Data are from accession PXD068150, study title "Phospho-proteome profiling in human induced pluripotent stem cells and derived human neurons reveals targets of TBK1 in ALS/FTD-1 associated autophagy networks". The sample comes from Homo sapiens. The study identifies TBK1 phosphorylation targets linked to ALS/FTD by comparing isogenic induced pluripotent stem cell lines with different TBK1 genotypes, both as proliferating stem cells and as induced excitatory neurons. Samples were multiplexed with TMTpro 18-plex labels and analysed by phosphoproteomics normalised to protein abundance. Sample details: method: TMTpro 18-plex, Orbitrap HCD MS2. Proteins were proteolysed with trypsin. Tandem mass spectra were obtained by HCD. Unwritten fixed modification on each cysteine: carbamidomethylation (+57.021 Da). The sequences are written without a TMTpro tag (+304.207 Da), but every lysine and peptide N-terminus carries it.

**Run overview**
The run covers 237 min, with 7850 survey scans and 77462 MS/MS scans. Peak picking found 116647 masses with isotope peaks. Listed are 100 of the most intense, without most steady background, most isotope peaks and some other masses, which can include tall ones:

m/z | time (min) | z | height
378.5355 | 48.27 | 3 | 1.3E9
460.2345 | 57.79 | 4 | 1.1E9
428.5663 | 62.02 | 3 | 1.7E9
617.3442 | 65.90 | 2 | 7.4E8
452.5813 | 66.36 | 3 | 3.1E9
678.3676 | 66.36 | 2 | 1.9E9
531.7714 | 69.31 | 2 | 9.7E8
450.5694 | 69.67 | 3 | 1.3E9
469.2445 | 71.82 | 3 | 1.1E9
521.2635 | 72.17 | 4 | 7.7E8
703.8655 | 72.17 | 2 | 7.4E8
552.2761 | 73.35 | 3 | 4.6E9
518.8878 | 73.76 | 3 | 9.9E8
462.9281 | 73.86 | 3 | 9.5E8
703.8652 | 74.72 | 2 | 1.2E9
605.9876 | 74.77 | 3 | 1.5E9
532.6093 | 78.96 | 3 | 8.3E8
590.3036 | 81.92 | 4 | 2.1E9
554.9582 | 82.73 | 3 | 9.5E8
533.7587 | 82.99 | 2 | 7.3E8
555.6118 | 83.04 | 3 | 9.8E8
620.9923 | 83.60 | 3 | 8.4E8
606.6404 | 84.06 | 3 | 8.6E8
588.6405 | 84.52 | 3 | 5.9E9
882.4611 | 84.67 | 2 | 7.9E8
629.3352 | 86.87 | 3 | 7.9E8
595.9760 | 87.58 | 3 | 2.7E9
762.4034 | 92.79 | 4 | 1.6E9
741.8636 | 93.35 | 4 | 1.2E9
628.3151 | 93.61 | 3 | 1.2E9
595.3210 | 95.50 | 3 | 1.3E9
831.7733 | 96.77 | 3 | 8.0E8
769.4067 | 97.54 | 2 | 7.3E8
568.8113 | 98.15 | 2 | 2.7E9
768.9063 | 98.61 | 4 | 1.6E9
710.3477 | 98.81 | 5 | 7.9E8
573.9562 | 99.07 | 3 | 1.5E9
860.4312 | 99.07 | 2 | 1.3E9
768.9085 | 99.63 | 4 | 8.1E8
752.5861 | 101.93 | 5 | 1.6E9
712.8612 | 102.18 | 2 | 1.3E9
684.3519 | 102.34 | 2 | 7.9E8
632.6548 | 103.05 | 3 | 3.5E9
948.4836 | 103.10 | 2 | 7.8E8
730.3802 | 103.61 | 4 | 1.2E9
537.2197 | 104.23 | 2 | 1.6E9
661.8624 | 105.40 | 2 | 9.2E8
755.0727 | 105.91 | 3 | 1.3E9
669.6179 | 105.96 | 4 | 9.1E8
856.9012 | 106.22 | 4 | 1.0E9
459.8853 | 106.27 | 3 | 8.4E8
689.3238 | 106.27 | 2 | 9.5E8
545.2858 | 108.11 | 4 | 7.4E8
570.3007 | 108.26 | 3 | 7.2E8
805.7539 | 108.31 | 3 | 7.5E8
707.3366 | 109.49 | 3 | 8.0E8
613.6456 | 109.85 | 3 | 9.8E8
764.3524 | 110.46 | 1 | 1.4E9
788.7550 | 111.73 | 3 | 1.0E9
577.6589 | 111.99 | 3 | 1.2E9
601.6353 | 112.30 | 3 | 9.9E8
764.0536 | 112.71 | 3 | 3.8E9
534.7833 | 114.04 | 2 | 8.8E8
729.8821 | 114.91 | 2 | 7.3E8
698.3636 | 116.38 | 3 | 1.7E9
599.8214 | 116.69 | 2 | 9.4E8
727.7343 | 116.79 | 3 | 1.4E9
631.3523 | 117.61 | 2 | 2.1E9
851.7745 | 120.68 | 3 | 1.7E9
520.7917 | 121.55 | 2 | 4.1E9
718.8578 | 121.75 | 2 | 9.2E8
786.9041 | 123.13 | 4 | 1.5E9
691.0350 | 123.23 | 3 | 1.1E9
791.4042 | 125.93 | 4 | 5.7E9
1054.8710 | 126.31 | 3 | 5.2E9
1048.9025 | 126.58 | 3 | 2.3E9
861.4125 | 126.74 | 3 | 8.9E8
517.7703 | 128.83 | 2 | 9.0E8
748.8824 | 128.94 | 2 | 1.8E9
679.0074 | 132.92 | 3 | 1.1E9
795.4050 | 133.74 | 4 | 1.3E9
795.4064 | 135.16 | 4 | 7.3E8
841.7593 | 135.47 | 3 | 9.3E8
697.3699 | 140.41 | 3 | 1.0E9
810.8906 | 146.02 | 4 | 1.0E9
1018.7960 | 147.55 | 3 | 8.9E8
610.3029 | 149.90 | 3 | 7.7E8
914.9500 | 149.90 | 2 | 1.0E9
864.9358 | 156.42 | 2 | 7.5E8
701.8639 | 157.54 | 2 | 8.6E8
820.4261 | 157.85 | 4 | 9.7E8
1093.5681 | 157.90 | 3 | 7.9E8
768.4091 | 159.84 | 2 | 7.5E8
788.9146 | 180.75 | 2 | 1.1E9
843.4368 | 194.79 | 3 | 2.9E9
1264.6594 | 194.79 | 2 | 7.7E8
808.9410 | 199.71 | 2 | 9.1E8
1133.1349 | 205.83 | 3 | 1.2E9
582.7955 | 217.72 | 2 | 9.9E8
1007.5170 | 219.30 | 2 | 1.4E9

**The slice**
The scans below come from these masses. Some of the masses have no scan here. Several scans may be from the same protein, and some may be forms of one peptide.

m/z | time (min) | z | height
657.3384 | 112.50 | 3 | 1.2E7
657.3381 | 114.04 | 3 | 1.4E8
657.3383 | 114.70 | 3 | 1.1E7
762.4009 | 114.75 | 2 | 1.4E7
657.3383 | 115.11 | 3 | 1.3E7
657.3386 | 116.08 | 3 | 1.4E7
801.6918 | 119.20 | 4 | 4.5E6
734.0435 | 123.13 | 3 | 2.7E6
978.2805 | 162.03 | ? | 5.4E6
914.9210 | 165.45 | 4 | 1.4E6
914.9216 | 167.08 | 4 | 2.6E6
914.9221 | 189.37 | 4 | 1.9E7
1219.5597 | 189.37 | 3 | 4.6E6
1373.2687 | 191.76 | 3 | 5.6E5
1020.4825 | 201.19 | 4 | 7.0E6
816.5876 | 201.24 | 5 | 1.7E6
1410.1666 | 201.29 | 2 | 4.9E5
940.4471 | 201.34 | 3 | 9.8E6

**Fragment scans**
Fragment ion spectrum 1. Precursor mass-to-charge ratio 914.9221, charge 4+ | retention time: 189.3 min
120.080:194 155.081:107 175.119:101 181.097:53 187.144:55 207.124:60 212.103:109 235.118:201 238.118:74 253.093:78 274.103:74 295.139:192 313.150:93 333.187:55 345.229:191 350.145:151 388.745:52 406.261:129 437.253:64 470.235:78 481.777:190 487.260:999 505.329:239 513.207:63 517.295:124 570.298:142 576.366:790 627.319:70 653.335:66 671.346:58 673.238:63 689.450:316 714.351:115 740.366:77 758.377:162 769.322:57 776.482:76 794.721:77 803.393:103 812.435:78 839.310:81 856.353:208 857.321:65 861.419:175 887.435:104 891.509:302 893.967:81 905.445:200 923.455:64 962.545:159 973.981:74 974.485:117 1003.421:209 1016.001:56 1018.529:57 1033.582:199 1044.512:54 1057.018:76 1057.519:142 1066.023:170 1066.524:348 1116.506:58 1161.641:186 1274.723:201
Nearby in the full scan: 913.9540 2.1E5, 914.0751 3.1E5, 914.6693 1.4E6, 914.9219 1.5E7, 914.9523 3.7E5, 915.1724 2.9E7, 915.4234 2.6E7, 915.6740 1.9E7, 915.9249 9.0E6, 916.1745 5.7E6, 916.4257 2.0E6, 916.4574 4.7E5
Ions assigned: y1 at 175.12, y3 at 333.19, y5 at 487.26, y7 at 769.32, y8 at 856.35, y9 at 1003.42, y10 at 1116.51, b1 at 406.26, b2 at 505.33, b3 at 576.37, b4 at 689.45, b5 at 776.48, b6 at 891.51, b7 at 962.55, b8 at 1033.58, b9 at 1161.64, b10 at 1274.72, b13^2+ at 812.44, b14^2+ at 893.97, b15^2+ at 973.98, y5-NH3 at 470.24, y6-H3PO4 at 570.30, y7-H3PO4 at 671.35, y8-H3PO4 at 758.38, y9-H3PO4 at 905.45, y10-H3PO4 at 1018.53, b16-NH3^2+ at 1016.00, b17-H3PO4^2+ at 1066.02, internal PG at 155.08, internal PH-CO at 207.12, internal PGG at 212.10, internal PH at 235.12, internal HD at 253.09, internal SDA at 274.10, internal PGGT at 313.15, internal PHD at 350.15, internal PHDY at 513.21, internal PHDYC at 673.24, imm F at 120.08, b15^2+ isotope at 974.49, b17-H3PO4^2+ isotope at 1066.52
Interpretation: TVAISDAAQLPHDYCTT(ph)PGGTLFSTT(ph)PGGTR, probability 75%; alternatively TVAISDAAQLPHDYCT(ph)TPGGTLFSTT(ph)PGGTR, probability 15%; alternatively TVAISDAAQLPHDYCTTPGGT(ph)LFSTT(ph)PGGTR, probability 5%
Positional isomers that this scan does not fully resolve.

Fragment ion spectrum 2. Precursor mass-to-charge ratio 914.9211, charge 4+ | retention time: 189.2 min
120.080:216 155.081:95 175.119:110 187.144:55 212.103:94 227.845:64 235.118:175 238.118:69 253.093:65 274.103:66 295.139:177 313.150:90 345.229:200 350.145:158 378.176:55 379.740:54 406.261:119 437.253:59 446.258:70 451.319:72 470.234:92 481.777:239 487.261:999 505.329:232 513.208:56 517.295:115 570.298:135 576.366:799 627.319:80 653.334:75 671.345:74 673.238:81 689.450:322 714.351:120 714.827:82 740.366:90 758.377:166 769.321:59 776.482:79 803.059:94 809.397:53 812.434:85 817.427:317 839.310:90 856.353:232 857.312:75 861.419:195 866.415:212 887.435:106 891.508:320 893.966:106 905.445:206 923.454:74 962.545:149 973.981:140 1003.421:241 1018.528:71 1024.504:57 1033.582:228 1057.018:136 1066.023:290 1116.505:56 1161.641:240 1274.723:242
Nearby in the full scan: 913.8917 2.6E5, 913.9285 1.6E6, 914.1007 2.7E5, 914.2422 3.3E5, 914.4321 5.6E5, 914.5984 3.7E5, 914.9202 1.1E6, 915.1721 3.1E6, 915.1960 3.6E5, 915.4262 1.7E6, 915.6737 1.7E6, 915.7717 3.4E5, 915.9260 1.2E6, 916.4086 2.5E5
Ions assigned: y1 at 175.12, y5 at 487.26, y7 at 769.32, y8 at 856.35, y9 at 1003.42, y10 at 1116.51, y14^2+ at 714.83, b1 at 406.26, b2 at 505.33, b3 at 576.37, b4 at 689.45, b5 at 776.48, b6 at 891.51, b7 at 962.55, b8 at 1033.58, b9 at 1161.64, b10 at 1274.72, b13^2+ at 812.43, b14^2+ at 893.97, b15^2+ at 973.98, b16^2+ at 1024.50, y5-NH3 at 470.23, y6-H3PO4 at 570.30, y7-H3PO4 at 671.35, y8-H3PO4 at 758.38, y9-H3PO4 at 905.45, y10-H3PO4 at 1018.53, b17-H3PO4^2+ at 1066.02, internal PG at 155.08, internal PGG at 212.10, internal PH at 235.12, internal HD at 253.09, internal SDA at 274.10, internal PGGT at 313.15, internal PHD at 350.15, internal PHDY at 513.21, internal PHDYC at 673.24, imm F at 120.08
Interpretation: TVAISDAAQLPHDYCTT(ph)PGGTLFSTT(ph)PGGTR, probability 90%

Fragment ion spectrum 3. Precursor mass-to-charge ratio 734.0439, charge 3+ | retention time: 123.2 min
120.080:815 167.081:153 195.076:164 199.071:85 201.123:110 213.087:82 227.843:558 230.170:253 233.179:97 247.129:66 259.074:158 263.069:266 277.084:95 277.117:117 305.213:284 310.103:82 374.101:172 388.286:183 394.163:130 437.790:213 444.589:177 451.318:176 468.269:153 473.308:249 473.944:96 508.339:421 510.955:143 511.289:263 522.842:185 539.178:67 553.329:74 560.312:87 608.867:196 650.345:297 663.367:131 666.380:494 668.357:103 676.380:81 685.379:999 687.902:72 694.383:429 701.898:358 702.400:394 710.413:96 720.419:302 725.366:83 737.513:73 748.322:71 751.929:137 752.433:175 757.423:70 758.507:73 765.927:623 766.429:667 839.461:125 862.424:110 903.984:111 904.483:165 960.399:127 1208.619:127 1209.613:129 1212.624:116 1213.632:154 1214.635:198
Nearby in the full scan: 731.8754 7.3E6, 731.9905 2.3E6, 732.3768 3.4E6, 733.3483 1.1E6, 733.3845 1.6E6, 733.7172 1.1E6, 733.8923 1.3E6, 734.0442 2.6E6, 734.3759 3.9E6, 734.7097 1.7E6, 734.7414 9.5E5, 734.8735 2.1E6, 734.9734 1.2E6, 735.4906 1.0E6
Ions assigned: y2 at 247.13, y3 at 394.16, b1 at 737.51, b2^2+ at 437.79, b3^2+ at 473.31, b4^2+ at 522.84, b6^2+ at 608.87, b7^2+ at 666.38, b8^2+ at 701.90, b9^2+ at 765.93, b10^2+ at 839.46, b11^2+ at 903.98, internal FEM(ox)D at 539.18, imm F at 120.08, cleaved tag at 305.21, b8^2+ isotope at 702.40, b9^2+ isotope at 766.43, b11^2+ isotope at 904.48
Interpretation: KHAVGDDAQFEM(ox)DI, probability 99%

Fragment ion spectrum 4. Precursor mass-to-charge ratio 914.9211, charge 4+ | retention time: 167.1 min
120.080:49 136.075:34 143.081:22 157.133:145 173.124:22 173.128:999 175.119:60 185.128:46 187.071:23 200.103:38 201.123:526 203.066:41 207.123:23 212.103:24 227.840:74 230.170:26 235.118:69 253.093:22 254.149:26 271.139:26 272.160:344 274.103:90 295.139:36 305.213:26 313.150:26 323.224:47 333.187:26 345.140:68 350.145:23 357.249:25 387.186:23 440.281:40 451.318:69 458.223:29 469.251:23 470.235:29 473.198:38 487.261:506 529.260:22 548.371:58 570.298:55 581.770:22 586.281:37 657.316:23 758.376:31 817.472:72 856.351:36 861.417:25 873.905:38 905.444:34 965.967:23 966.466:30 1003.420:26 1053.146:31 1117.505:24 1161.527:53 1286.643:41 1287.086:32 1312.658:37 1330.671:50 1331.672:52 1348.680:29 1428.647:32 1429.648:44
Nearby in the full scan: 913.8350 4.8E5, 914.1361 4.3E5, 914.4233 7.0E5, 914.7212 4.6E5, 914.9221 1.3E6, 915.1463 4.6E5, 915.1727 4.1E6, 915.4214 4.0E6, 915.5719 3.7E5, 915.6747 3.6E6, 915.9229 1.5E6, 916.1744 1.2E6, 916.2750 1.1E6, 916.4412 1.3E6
Ions assigned: y1 at 175.12, y3 at 333.19, y5 at 487.26, y8 at 856.35, y9 at 1003.42, y14 at 1428.65, y5-H2O at 469.25, y5-NH3 at 470.24, y6-H3PO4 at 570.30, y8-H3PO4 at 758.38, y9-H3PO4 at 905.44, y14-H3PO4 at 1330.67, a3 at 548.37, internal PGG at 212.10, internal GTL-H2O at 254.15, internal AAQ at 271.14, internal GTL at 272.16, internal TPGG at 313.15, internal PHD at 350.15, imm F at 120.08, imm Y at 136.08, cleaved tag at 305.21, y14-H3PO4 isotope at 1331.67, y14 isotope at 1429.65
Interpretation: TVAIS(ph)DAAQLPHDYCTTPGGTLFSTT(ph)PGGTR, probability 45%; alternatively T(ph)VAISDAAQLPHDYCTTPGGTLFSTT(ph)PGGTR, probability 5%
Positional isomers that this scan does not fully resolve.

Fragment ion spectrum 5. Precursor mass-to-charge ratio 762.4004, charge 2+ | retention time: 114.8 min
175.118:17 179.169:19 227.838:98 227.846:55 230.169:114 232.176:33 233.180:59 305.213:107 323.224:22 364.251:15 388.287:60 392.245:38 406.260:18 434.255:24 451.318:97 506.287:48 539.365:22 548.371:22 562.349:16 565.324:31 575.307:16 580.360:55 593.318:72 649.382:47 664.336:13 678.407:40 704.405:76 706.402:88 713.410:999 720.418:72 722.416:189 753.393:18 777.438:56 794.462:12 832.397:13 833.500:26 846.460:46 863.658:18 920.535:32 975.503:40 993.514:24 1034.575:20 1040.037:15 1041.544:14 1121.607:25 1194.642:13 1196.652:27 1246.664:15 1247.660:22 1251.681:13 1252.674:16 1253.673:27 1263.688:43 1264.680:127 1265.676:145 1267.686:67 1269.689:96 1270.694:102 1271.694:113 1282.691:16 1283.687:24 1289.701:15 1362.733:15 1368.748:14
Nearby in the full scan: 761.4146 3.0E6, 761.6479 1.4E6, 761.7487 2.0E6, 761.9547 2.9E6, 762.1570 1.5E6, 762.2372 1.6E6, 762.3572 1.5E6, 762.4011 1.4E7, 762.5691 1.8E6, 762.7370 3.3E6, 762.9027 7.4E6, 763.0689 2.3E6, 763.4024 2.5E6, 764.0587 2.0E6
Ions assigned: y1 at 451.32, y2 at 580.36, b1 at 392.25, b2 at 506.29, b3 at 593.32, b4 at 706.40, b5 at 777.44, y2-H2O at 562.35, y3-H3PO4 at 649.38, y4-H3PO4 at 720.42, y5-H3PO4 at 833.50, y6-H3PO4 at 920.54, y7-H3PO4 at 1034.58, b3-H2O at 575.31, b6-H3PO4 at 846.46, b7-H3PO4 at 975.50, a1 at 364.25, a3 at 565.32, a4 at 678.41, parent-H3PO4^2+ at 713.41, parent-H2O^2+ at 753.39, cleaved tag at 305.21
Interpretation: SNSLAS(ph)EK, probability 99%

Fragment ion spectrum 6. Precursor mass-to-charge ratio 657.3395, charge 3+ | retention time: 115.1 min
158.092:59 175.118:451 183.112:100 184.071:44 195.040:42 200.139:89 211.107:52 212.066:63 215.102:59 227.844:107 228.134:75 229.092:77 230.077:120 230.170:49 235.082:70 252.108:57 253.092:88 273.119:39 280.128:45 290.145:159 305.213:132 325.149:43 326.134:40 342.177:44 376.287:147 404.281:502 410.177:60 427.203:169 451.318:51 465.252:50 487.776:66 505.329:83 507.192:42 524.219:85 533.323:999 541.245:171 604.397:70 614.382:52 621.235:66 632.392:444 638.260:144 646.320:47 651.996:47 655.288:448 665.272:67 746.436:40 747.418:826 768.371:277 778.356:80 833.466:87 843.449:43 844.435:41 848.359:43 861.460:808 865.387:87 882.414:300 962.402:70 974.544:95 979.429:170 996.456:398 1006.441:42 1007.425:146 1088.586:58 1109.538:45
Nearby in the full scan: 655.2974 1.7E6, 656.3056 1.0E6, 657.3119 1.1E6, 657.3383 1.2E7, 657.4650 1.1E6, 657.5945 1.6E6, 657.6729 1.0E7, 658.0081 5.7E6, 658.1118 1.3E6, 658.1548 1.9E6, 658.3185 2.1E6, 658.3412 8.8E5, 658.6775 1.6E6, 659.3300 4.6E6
Ions assigned: y1 at 175.12, y2 at 290.15, y3 at 427.20, y4 at 541.25, y5 at 655.29, y6 at 768.37, y7 at 882.41, y8 at 996.46, y9 at 1109.54, b1 at 404.28, b2 at 533.32, b3 at 632.39, b4 at 747.42, b5 at 861.46, b6 at 974.54, b7 at 1088.59, y1-NH3 at 158.09, y2-NH3 at 273.12, y3-NH3 at 410.18, y4-NH3 at 524.22, y5-NH3 at 638.26, y7-NH3 at 865.39, y8-NH3 at 979.43, b3-H2O at 614.38, b5-H2O at 843.45, b5-NH3 at 844.44, a1 at 376.29, a2 at 505.33, a3 at 604.40, a5 at 833.47, internal NL-CO at 200.14, internal VN(deam) at 215.10, internal NL at 228.13, internal NN at 229.09, internal N(deam)N at 230.08, internal NH at 252.11, internal HD at 253.09, internal NLN at 342.18, cleaved tag at 305.21
Interpretation: VEVN(deam)NLNNLNNHDR, probability 95%; alternatively VEVNN(deam)LNNLNNHDR, probability 5%
Positional isomers that this scan does not fully resolve.

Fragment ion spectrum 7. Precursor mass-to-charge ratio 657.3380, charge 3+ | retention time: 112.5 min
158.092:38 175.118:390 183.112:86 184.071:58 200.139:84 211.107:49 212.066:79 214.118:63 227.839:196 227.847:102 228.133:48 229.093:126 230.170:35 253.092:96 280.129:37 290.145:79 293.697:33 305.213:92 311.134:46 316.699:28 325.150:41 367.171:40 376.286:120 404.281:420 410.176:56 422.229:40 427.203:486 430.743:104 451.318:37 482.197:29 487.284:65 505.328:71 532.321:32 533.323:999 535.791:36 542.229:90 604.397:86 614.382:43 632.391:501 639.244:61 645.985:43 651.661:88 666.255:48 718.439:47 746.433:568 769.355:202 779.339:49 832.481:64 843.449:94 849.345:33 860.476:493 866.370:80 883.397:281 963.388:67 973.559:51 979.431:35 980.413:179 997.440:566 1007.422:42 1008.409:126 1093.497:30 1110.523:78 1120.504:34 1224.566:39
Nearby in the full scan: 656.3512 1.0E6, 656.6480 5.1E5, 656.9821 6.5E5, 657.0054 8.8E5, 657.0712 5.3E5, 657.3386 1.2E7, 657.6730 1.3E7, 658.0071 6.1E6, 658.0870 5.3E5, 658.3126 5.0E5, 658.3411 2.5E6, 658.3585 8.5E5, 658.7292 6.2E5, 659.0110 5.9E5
The same precursor as scan 6, but 3 min earlier. A modification may sit on another residue here, which would move the fragments between the two sites. Shared peaks include scan 6's b1, b2, b3, y1, y2 and y3.
Ions assigned: y1 at 175.12, y2 at 290.15, y3 at 427.20, y4 at 542.23, y6 at 769.36, y7 at 883.40, y8 at 997.44, y9 at 1110.52, y10 at 1224.57, b1 at 404.28, b2 at 533.32, b3 at 632.39, b4 at 746.43, b5 at 860.48, b6 at 973.56, y1-NH3 at 158.09, y3-NH3 at 410.18, y5-NH3 at 639.24, y7-NH3 at 866.37, y8-H2O at 979.43, y8-NH3 at 980.41, y9-NH3 at 1093.50, b3-H2O at 614.38, b5-NH3 at 843.45, a1 at 376.29, a2 at 505.33, a3 at 604.40, a4 at 718.44, a5 at 832.48, parent-NH3^3+ at 651.66, internal NL-CO at 200.14, internal VN at 214.12, internal NL at 228.13, internal NN at 229.09, internal N(deam)H at 253.09, cleaved tag at 305.21
Interpretation: VEVNNLNNLNN(deam)HDR, probability 99%

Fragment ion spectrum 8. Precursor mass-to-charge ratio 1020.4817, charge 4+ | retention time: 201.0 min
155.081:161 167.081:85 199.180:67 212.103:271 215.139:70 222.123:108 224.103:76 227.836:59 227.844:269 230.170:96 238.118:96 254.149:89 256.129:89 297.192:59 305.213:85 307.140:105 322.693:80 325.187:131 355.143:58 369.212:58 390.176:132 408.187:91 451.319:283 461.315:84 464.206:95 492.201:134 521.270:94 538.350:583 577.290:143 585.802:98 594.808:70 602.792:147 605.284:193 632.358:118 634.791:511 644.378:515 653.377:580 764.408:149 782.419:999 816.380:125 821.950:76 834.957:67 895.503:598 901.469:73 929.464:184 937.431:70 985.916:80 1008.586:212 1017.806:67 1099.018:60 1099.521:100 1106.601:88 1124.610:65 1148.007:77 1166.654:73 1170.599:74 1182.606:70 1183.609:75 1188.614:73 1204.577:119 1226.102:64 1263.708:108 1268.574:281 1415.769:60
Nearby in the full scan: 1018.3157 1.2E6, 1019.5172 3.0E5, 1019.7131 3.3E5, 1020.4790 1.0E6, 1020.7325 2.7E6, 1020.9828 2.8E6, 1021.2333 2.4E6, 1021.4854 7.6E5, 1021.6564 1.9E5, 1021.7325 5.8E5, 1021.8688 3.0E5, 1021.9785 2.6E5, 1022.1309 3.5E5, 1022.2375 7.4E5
Ions assigned: y1 at 451.32, y2 at 538.35, y3 at 653.38, y4 at 782.42, y5 at 895.50, y6 at 1008.59, y8 at 1166.65, y9 at 1263.71, y9^2+ at 632.36, b1 at 461.32, b13^2+ at 985.92, b16^2+ at 1148.01, y4-H2O at 764.41, b3-H3PO4 at 644.38, b3-H3PO4^2+ at 322.69, b8-H3PO4 at 1268.57, b8-H3PO4^2+ at 634.79, b16-H3PO4^2+ at 1099.02, internal PG at 155.08, internal PN at 212.10, internal TL at 215.14, internal PGT-H2O at 238.12, internal PGV at 254.15, internal PGT at 256.13, internal LPN at 325.19, internal PPC at 355.14, internal PGTL at 369.21, internal PPCH at 492.20, internal PPCHL at 605.28, cleaved tag at 305.21, b16-H3PO4^2+ isotope at 1099.52
Interpretation: RNS(ph)PM(ox)AQT(ph)PPCHLPNIPGVTS(ph)PGTLIEDSK, probability 80%; alternatively RNS(ph)PM(ox)AQT(ph)PPCHLPNIPGVT(ph)SPGTLIEDSK, probability 10%
Positional isomers that this scan does not fully resolve.

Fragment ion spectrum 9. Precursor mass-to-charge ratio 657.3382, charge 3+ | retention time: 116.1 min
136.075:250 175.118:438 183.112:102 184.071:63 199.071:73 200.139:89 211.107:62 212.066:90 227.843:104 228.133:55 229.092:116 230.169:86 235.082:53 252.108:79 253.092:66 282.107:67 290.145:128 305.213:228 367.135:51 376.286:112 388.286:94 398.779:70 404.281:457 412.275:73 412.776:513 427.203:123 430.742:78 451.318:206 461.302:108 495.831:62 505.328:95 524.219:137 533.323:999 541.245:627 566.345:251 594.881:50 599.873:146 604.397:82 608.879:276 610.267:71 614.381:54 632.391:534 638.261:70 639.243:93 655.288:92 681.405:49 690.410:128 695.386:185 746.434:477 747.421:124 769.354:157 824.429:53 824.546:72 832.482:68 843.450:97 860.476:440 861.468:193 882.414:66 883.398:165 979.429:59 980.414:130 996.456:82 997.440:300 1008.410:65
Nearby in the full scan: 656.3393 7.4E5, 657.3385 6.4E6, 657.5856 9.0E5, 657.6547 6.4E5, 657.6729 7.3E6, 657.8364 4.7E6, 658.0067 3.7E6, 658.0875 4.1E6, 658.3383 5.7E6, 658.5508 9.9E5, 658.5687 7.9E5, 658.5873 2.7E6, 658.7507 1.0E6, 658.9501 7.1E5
The same precursor as scan 7, but 4 min later. A modification may sit on another residue here, which would move the fragments between the two sites. Recurring here: scan 7's b4, b5, y1, y2, y3, y6, y7 and y8.
Ions assigned: y1 at 175.12, y2 at 290.15, y3 at 427.20, y4 at 541.25, y6 at 769.35, y7 at 883.40, y8 at 997.44, b1 at 404.28, b2 at 533.32, b3 at 632.39, b4 at 746.43, b5 at 860.48, y4-NH3 at 524.22, y5-H2O at 638.26, y5-NH3 at 639.24, y8-H2O at 979.43, y8-NH3 at 980.41, b3-H2O at 614.38, b5-NH3 at 843.45, a1 at 376.29, a2 at 505.33, a3 at 604.40, a5 at 832.48, internal NL-CO at 200.14, internal NL at 228.13, internal NN at 229.09, internal NH at 252.11, internal HD at 253.09, internal N(deam)NH at 367.14, cleaved tag at 305.21
Interpretation: VEVNNLNNLN(deam)NHDR, probability 85%

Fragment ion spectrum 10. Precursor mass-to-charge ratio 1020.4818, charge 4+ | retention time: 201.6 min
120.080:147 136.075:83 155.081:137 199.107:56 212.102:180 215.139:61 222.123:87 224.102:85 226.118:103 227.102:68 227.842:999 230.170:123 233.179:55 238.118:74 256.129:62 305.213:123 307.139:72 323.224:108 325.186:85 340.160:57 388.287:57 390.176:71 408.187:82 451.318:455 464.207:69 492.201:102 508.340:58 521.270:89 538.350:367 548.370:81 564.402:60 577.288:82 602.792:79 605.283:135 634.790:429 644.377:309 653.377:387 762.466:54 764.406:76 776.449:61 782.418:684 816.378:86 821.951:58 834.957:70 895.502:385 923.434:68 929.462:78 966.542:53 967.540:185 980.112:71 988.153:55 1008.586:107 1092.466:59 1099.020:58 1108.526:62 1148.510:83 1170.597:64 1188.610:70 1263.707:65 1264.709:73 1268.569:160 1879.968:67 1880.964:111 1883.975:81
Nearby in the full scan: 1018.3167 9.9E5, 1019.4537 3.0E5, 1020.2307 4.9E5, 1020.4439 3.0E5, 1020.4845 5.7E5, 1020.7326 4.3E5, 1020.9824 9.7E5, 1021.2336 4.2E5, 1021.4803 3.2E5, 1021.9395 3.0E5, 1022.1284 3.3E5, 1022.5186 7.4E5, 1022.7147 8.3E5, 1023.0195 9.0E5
Ions assigned: y1 at 451.32, y2 at 538.35, y3 at 653.38, y4 at 782.42, y5 at 895.50, y6 at 1008.59, y9 at 1263.71, y4-H2O at 764.41, y15-H2O at 1879.97, y15-NH3 at 1880.96, b3-H3PO4 at 644.38, b8-H3PO4 at 1268.57, b8-H3PO4^2+ at 634.79, b16-H3PO4^2+ at 1099.02, internal PG at 155.08, internal PN at 212.10, internal TL at 215.14, internal PGT-H2O at 238.12, internal PGT at 256.13, internal LPN at 325.19, internal PPCH at 492.20, internal PPCHL at 605.28, cleaved tag at 305.21, y9 isotope at 1264.71
Interpretation: RNS(ph)PM(ox)AQT(ph)PPCHLPNIPGVTS(ph)PGTLIEDSK, probability 75%; alternatively RNS(ph)PM(ox)AQT(ph)PPCHLPNIPGVT(ph)SPGTLIEDSK, probability 10%
Positional isomers that this scan does not fully resolve.

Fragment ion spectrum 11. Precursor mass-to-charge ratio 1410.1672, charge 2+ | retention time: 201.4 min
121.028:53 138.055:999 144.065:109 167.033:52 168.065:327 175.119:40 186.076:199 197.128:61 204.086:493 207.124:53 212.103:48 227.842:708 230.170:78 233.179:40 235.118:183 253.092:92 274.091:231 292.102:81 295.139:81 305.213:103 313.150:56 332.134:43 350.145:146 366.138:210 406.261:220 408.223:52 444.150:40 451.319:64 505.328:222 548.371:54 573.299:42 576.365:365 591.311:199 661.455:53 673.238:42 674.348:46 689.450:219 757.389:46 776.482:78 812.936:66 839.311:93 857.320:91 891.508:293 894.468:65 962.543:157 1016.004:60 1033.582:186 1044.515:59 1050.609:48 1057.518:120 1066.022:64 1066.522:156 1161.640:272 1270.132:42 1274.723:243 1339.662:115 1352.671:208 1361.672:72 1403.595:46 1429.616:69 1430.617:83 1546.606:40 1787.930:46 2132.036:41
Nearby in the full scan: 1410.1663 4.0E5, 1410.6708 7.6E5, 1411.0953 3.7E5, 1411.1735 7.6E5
Relative to scan 2, this peptide measures about 837.34 Da lighter. Shared peaks include that scan's b3, b4, b5, b6, b7, b8, b9 and b10.
Ions assigned: y6 at 591.31, b1 at 406.26, b2 at 505.33, b3 at 576.37, b4 at 689.45, b5 at 776.48, b6 at 891.51, b7 at 962.54, b8 at 1033.58, b9 at 1161.64, b10 at 1274.72, y6-H2O at 573.30, y7-H3PO4 at 674.35, b17-H3PO4^2+ at 1066.02, a3 at 548.37, a4 at 661.46, internal PGG at 212.10, internal PGGT at 313.15, internal PHD at 350.15, internal PHDYC at 673.24, cleaved tag at 305.21, b17-H3PO4^2+ isotope at 1066.52
Interpretation: TVAISDAAQLPHDYCTT(ph)PGGTLF, probability 90%; alternatively TVAISDAAQLPHDYCT(ph)TPGGTLF, probability 10%
Positional isomers that this scan does not fully resolve.

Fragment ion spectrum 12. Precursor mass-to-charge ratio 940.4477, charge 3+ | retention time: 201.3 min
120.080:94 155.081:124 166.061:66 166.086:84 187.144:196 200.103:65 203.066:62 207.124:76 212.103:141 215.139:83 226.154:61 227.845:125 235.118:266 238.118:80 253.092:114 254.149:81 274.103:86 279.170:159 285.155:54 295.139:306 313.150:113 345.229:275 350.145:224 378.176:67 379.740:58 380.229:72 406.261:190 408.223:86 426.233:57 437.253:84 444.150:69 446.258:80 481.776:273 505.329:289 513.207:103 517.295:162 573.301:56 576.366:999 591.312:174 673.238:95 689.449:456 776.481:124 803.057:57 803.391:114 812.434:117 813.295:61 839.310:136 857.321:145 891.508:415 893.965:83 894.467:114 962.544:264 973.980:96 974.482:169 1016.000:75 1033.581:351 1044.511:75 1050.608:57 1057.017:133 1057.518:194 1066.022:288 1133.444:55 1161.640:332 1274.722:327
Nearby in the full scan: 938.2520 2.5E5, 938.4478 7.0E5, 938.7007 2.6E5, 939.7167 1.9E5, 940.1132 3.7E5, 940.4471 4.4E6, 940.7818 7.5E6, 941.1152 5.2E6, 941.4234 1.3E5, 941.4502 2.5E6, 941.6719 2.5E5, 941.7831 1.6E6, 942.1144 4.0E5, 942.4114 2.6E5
The same neutral mass as scan 11, at another charge and at about the same time. The peaks in common include that scan's b4, b5, b6, b7, b8, b9, b10 and y6.
Ions assigned: y1 at 166.09, y2 at 279.17, y6 at 591.31, b1 at 406.26, b2 at 505.33, b3 at 576.37, b4 at 689.45, b5 at 776.48, b6 at 891.51, b7 at 962.54, b8 at 1033.58, b9 at 1161.64, b10 at 1274.72, b13^2+ at 812.43, b14^2+ at 893.97, b15^2+ at 973.98, y6-H2O at 573.30, b16-NH3^2+ at 1016.00, b17-H3PO4^2+ at 1066.02, internal PG at 155.08, internal TL-CO at 187.14, internal AQ at 200.10, internal SD at 203.07, internal PH-CO at 207.12, internal PGG at 212.10, internal TL at 215.14, internal PH at 235.12, internal HD at 253.09, internal SDA at 274.10, internal PGGT at 313.15, internal PHD at 350.15, internal PGGTL at 426.23, internal PHDY at 513.21, internal PHDYC at 673.24, imm F at 120.08, b14^2+ isotope at 894.47, b15^2+ isotope at 974.48
Interpretation: TVAISDAAQLPHDYCTT(ph)PGGTLF, probability 75%; alternatively TVAISDAAQLPHDYCT(ph)TPGGTLF, probability 25%
Positional isomers that this scan does not fully resolve.

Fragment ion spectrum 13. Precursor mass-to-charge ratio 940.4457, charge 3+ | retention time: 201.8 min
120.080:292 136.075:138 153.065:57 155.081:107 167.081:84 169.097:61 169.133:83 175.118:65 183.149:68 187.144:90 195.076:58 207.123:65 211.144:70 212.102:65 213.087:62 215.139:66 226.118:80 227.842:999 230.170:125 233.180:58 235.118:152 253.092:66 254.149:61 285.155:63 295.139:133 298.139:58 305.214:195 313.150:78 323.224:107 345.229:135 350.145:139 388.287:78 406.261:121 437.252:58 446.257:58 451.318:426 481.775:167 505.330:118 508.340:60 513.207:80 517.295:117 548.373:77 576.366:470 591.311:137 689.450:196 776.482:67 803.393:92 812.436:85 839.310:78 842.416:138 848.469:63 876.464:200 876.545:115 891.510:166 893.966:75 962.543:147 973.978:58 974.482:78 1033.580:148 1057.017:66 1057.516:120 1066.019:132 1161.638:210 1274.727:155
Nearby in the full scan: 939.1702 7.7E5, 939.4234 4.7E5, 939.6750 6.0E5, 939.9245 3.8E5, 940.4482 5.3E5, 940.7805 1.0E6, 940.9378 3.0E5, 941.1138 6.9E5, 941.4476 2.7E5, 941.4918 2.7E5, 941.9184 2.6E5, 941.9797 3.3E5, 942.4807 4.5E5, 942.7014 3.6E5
The same neutral mass as scan 11, at another charge and at about the same time. Shared peaks include scan 11's b4, b5, b6, b7, b8, b9, b10 and y6.
Ions assigned: y6 at 591.31, b1 at 406.26, b2 at 505.33, b3 at 576.37, b4 at 689.45, b5 at 776.48, b6 at 891.51, b7 at 962.54, b8 at 1033.58, b9 at 1161.64, b10 at 1274.73, b13^2+ at 812.44, b14^2+ at 893.97, b15^2+ at 973.98, b17-H3PO4^2+ at 1066.02, a3 at 548.37, internal PGG at 212.10, internal PGGT at 313.15, internal PHD at 350.15, internal PHDY at 513.21, imm F at 120.08, imm Y at 136.08, cleaved tag at 305.21, b15^2+ isotope at 974.48
Interpretation: TVAISDAAQLPHDYCTT(ph)PGGTLF, probability 75%; alternatively TVAISDAAQLPHDYCT(ph)TPGGTLF, probability 25%
Positional isomers that this scan does not fully resolve.

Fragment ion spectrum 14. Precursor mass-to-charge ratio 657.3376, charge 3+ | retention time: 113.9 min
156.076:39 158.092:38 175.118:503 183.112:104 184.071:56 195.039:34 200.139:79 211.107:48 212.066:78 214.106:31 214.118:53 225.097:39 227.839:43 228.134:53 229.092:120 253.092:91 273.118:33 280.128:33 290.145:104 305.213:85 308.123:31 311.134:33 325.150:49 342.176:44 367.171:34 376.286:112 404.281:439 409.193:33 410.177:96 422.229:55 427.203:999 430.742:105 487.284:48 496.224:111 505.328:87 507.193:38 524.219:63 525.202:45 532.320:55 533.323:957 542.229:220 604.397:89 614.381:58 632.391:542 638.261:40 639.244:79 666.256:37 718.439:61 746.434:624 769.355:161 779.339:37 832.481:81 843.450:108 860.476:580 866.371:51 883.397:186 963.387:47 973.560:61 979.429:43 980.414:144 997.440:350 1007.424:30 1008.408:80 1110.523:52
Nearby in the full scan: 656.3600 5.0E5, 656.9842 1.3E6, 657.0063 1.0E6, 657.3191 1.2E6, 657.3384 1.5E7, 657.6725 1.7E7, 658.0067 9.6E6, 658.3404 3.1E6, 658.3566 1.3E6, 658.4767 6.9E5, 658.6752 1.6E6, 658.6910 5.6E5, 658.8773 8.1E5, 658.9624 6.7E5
Same precursor as scan 7. The peaks in common include that scan's y1, y2, y3, y4, y6, y7, y8 and y9.
Ions assigned: y1 at 175.12, y2 at 290.15, y3 at 427.20, y3^2+ at 214.11, y4 at 542.23, y6 at 769.36, y7 at 883.40, y8 at 997.44, y9 at 1110.52, b1 at 404.28, b2 at 533.32, b3 at 632.39, b4 at 746.43, b5 at 860.48, b6 at 973.56, y1-NH3 at 158.09, y2-NH3 at 273.12, y3-H2O at 409.19, y3-NH3 at 410.18, y4-H2O at 524.22, y4-NH3 at 525.20, y5-H2O at 638.26, y5-NH3 at 639.24, y7-NH3 at 866.37, y8-H2O at 979.43, y8-NH3 at 980.41, b3-H2O at 614.38, b5-NH3 at 843.45, a1 at 376.29, a2 at 505.33, a3 at 604.40, a4 at 718.44, a5 at 832.48, internal NL-CO at 200.14, internal VN at 214.12, internal N(deam)H-CO at 225.10, internal NL at 228.13, internal NN at 229.09, internal N(deam)H at 253.09, internal NNL at 342.18, cleaved tag at 305.21
Interpretation: VEVNNLNNLNN(deam)HDR, probability 99%

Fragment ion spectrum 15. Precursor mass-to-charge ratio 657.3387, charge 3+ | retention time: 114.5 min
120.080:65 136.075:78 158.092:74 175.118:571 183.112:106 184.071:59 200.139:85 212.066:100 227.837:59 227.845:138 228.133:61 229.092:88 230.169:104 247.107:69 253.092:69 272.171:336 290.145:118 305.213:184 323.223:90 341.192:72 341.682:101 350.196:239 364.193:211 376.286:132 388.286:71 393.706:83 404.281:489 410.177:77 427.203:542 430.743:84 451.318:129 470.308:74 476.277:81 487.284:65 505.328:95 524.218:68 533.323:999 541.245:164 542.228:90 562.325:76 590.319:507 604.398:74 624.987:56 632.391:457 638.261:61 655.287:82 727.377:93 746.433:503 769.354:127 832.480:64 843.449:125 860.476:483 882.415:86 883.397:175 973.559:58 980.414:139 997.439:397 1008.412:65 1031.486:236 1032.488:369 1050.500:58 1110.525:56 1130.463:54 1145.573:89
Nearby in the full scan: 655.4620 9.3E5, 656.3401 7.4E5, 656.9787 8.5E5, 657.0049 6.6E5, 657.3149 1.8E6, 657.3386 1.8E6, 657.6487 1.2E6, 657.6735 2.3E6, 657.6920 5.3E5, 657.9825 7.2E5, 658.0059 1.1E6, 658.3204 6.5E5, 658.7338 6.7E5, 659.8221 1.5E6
Ions assigned: y1 at 175.12, y2 at 290.15, y3 at 427.20, y4 at 541.25, y6 at 769.35, y7 at 883.40, y8 at 997.44, y9 at 1110.53, b1 at 404.28, b2 at 533.32, b3 at 632.39, b4 at 746.43, b5 at 860.48, b6 at 973.56, y1-NH3 at 158.09, y3-NH3 at 410.18, y4-NH3 at 524.22, y5-H2O at 638.26, y8-NH3 at 980.41, b5-NH3 at 843.45, a1 at 376.29, a2 at 505.33, a3 at 604.40, a5 at 832.48, internal NL-CO at 200.14, internal NL at 228.13, internal NN at 229.09, internal HD at 253.09, cleaved tag at 305.21
Interpretation: VEVNNLNNLN(deam)NHDR, probability 25%; alternatively VEVNNLNN(deam)LNNHDR, probability 20%; alternatively VEVNNLNNLNN(deam)HDR, probability 5%
Positional isomers that this scan does not fully resolve.

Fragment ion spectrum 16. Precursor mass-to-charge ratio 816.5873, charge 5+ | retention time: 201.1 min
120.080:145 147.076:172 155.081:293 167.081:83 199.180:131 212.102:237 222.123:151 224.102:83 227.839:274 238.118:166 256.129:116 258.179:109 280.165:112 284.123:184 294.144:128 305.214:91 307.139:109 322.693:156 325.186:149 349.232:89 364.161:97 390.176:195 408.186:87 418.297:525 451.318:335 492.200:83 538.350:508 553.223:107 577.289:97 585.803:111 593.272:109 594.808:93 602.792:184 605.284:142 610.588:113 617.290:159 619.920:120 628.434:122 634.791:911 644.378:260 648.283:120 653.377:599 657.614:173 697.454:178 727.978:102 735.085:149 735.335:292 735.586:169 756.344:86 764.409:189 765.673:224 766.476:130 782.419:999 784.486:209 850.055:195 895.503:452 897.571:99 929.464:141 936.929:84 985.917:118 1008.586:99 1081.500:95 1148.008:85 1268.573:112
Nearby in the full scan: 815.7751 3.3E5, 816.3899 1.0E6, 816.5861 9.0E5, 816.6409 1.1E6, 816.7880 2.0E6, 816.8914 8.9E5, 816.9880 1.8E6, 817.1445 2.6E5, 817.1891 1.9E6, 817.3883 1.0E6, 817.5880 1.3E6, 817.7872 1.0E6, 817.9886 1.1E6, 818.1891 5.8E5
Ions assigned: y1 at 451.32, y2 at 538.35, y3 at 653.38, y4 at 782.42, y5 at 895.50, y6 at 1008.59, b7^2+ at 593.27, b12^3+ at 619.92, b13^2+ at 985.92, b13^3+ at 657.61, b15^3+ at 727.98, b16^2+ at 1148.01, b16^3+ at 765.67, b19^3+ at 850.06, y4-H2O at 764.41, b3-H3PO4 at 644.38, b3-H3PO4^2+ at 322.69, b8-H3PO4 at 1268.57, b8-H3PO4^2+ at 634.79, b13-H3PO4^2+ at 936.93, internal PG at 155.08, internal PN at 212.10, internal PGT-H2O at 238.12, internal PGT at 256.13, internal LPN at 325.19, internal PPCH at 492.20, internal PPCHL at 605.28, cleaved tag at 305.21
Interpretation: RNS(ph)PM(ox)AQT(ph)PPCHLPNIPGVTS(ph)PGTLIEDSK, probability 70%; alternatively RNS(ph)PM(ox)AQT(ph)PPCHLPNIPGVT(ph)SPGTLIEDSK, probability 10%; alternatively RNS(ph)PM(ox)AQT(ph)PPCHLPNIPGVTSPGT(ph)LIEDSK, probability 5%
Positional isomers that this scan does not fully resolve.

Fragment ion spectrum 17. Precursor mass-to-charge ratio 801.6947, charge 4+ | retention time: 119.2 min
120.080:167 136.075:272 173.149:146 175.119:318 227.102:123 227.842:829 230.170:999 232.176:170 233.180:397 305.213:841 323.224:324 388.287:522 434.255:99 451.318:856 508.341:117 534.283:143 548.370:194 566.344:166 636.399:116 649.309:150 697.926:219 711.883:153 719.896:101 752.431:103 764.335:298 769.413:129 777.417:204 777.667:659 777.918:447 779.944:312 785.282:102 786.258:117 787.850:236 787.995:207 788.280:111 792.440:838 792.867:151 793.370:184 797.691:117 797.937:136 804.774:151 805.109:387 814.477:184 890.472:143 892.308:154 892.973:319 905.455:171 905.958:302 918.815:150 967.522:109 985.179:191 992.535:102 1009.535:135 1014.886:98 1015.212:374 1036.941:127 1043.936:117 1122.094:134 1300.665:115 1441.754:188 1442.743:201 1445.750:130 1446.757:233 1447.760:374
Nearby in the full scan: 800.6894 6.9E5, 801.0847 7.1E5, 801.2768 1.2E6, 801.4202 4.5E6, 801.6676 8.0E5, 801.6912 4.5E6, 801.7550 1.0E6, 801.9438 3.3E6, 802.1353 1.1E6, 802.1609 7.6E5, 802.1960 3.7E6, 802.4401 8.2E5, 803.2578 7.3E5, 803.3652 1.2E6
Ions assigned: y1 at 451.32, y2 at 566.34, y4 at 792.44, y7^2+ at 697.93, b2 at 534.28, b3 at 649.31, b4 at 764.34, b10^2+ at 905.46, b13^3+ at 804.77, cleaved tag at 305.21, b13^3+ isotope at 805.11, b10^2+ isotope at 905.96
Interpretation: NDDDQKIEQDGIKPEDK, probability 90%

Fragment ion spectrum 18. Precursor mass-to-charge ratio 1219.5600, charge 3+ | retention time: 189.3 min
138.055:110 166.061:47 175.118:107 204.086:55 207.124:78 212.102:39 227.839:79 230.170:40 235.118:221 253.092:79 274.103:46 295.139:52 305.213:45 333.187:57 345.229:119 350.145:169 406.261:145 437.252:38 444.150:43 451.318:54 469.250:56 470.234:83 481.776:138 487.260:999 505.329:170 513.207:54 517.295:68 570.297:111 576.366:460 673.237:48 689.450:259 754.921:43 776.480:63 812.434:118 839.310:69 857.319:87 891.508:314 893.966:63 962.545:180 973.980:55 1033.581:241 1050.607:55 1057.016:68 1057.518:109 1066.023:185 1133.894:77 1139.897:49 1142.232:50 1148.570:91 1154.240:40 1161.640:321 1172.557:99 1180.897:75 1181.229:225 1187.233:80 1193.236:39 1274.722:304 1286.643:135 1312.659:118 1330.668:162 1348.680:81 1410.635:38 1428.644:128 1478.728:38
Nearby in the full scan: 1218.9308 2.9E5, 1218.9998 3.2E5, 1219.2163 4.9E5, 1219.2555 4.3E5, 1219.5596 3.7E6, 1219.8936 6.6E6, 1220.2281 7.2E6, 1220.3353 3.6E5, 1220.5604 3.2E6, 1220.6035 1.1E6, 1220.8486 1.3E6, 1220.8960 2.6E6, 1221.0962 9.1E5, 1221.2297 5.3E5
Same neutral mass as scan 2, at another charge and at about the same time. Shared peaks include scan 2's b8, b9, b10, b13^2+, b14^2+, b15^2+, y1 and y5.
Ions assigned: y1 at 175.12, y3 at 333.19, y5 at 487.26, y14 at 1428.64, b1 at 406.26, b2 at 505.33, b3 at 576.37, b4 at 689.45, b5 at 776.48, b6 at 891.51, b7 at 962.55, b8 at 1033.58, b9 at 1161.64, b10 at 1274.72, b12^2+ at 754.92, b13^2+ at 812.43, b14^2+ at 893.97, b15^2+ at 973.98, y5-H2O at 469.25, y5-NH3 at 470.23, y6-H3PO4 at 570.30, y14-H3PO4 at 1330.67, y14-H2O at 1410.64, b17-H3PO4^2+ at 1066.02, internal PH-CO at 207.12, internal PGG at 212.10, internal PH at 235.12, internal HD at 253.09, internal SDA at 274.10, internal PHD at 350.15, internal PHDY at 513.21, internal PHDYC at 673.24, cleaved tag at 305.21
Interpretation: TVAISDAAQLPHDYCTT(ph)PGGTLFSTT(ph)PGGTR, probability 85%

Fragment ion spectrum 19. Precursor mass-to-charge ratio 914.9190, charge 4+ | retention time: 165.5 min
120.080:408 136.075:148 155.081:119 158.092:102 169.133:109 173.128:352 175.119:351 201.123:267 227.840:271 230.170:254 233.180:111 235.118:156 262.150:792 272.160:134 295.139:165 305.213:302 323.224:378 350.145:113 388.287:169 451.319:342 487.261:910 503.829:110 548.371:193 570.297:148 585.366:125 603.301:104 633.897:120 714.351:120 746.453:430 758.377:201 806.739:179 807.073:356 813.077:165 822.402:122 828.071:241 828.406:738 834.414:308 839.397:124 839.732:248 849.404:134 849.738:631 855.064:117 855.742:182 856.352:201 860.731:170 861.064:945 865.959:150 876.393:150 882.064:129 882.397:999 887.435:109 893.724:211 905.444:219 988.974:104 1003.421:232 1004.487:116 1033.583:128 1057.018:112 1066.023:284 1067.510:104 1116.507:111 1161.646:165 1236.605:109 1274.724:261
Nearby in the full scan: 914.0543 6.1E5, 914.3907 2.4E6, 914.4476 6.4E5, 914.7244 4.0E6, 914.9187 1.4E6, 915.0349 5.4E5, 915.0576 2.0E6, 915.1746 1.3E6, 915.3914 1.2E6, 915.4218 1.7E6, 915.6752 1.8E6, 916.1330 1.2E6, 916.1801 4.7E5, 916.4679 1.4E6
The same precursor as scan 2, but 24 min earlier. Recurring here: scan 2's b8, b9, b10, y1, y5, y8, y9 and y10.
Ions assigned: y1 at 175.12, y5 at 487.26, y8 at 856.35, y9 at 1003.42, y10 at 1116.51, b8 at 1033.58, b9 at 1161.65, b10 at 1274.72, y1-NH3 at 158.09, y6-H3PO4 at 570.30, y8-H3PO4 at 758.38, y9-H3PO4 at 905.44, b17-H3PO4^2+ at 1066.02, a3 at 548.37, internal AIS at 272.16, internal PHD at 350.15, imm F at 120.08, imm Y at 136.08, cleaved tag at 305.21
Interpretation: TVAISDAAQLPHDYCTT(ph)PGGTLFSTT(ph)PGGTR, probability 60%; alternatively TVAISDAAQLPHDYCT(ph)TPGGTLFSTT(ph)PGGTR, probability 20%
Positional isomers that this scan does not fully resolve.

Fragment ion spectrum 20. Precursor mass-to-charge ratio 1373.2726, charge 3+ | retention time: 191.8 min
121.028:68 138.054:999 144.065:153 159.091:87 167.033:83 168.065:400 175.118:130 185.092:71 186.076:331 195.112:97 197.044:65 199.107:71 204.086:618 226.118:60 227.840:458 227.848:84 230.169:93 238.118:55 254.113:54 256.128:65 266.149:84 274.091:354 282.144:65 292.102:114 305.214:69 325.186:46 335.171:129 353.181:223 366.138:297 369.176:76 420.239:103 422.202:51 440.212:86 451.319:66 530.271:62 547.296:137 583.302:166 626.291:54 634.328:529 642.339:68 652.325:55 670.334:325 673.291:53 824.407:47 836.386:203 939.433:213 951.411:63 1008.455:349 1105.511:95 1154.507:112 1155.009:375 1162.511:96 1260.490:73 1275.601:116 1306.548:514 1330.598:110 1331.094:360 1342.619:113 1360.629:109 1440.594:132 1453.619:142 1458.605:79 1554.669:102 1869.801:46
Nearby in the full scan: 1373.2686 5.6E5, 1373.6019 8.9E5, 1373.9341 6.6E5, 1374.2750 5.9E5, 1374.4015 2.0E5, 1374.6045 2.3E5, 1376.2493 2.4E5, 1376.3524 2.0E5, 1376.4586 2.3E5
Ions assigned: y1 at 175.12, y4 at 547.30, y5 at 634.33, y7 at 836.39, y8 at 951.41, y11 at 1306.55, y12 at 1453.62, y13 at 1554.67, y20^2+ at 1154.51, y24^2+ at 1330.60, b1 at 420.24, b2 at 583.30, b3 at 670.33, b5 at 824.41, b6 at 939.43, b11 at 1458.61, y4-NH3 at 530.27, b3-H2O at 652.33, b7-H3PO4 at 1008.46, b8-H3PO4 at 1105.51, b11-H3PO4 at 1360.63, b11-H2O at 1440.59, a3 at 642.34, internal PGT-H2O at 238.12, internal PGT at 256.13, internal PPA at 266.15, internal SPP at 282.14, internal PPGT at 353.18, internal SPPS at 369.18, internal PPSSA at 440.21, internal PPSSAW at 626.29, imm W at 159.09, cleaved tag at 305.21
Interpretation: DYSPGDS(ph)PPGTPPASPPSSAWQTFPEEDSDSPQFR, probability 99%

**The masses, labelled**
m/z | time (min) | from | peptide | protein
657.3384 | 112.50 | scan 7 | VEVNNLNNLNN(deam)HDR | EIF4EBP2
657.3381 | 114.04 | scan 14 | VEVNNLNNLNN(deam)HDR | EIF4EBP2
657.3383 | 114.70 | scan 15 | VEVNNLNNLN(deam)NHDR (only a guess) | EIF4EBP2, if the peptide is right
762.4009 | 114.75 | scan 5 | SNSLAS(ph)EK | TBC1D4
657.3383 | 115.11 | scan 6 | VEVN(deam)NLNNLNNHDR (site uncertain) | EIF4EBP2
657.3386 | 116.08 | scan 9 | VEVNNLNNLN(deam)NHDR | EIF4EBP2
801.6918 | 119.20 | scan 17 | NDDDQKIEQDGIKPEDK | GAP43
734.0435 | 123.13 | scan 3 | KHAVGDDAQFEM(ox)DI | EIF4EBP2
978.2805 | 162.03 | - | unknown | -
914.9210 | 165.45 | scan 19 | TVAISDAAQLPHDYCTT(ph)PGGTLFSTT(ph)PGGTR (uncertain) | EIF4EBP2, if the peptide is right
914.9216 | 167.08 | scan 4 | TVAIS(ph)DAAQLPHDYCTTPGGTLFSTT(ph)PGGTR (only a guess) | EIF4EBP2, if the peptide is right
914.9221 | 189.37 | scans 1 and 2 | TVAISDAAQLPHDYCTT(ph)PGGTLFSTT(ph)PGGTR | EIF4EBP2
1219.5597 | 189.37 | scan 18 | TVAISDAAQLPHDYCTT(ph)PGGTLFSTT(ph)PGGTR | EIF4EBP2
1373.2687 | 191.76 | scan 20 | DYSPGDS(ph)PPGTPPASPPSSAWQTFPEEDSDSPQFR | TBC1D4
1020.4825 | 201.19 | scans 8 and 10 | RNS(ph)PM(ox)AQT(ph)PPCHLPNIPGVTS(ph)PGTLIEDSK (site uncertain) | EIF4EBP2
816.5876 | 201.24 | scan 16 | RNS(ph)PM(ox)AQT(ph)PPCHLPNIPGVTS(ph)PGTLIEDSK (site uncertain) | EIF4EBP2
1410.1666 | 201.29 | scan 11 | TVAISDAAQLPHDYCTT(ph)PGGTLF (site uncertain) | EIF4EBP2
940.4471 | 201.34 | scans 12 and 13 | TVAISDAAQLPHDYCTT(ph)PGGTLF (site uncertain) | EIF4EBP2

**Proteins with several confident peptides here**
- Scans 1, 2, 3, 6, 7, 8, 9, 10, 11, 12, 13, 14, 16 and 18: 5 peptides of Eukaryotic translation initiation factor 4E-binding protein 2 (EIF4EBP2, Q13542). These scans cover residues 21-51 and 63-120 of its 120 residues. Scans 4, 15 and 19 may belong here too.
- Scans 5 and 20: 2 peptides of TBC1 domain family member 4 (TBC1D4, O60343). These scans cover residues 595-637 of its 1298 residues.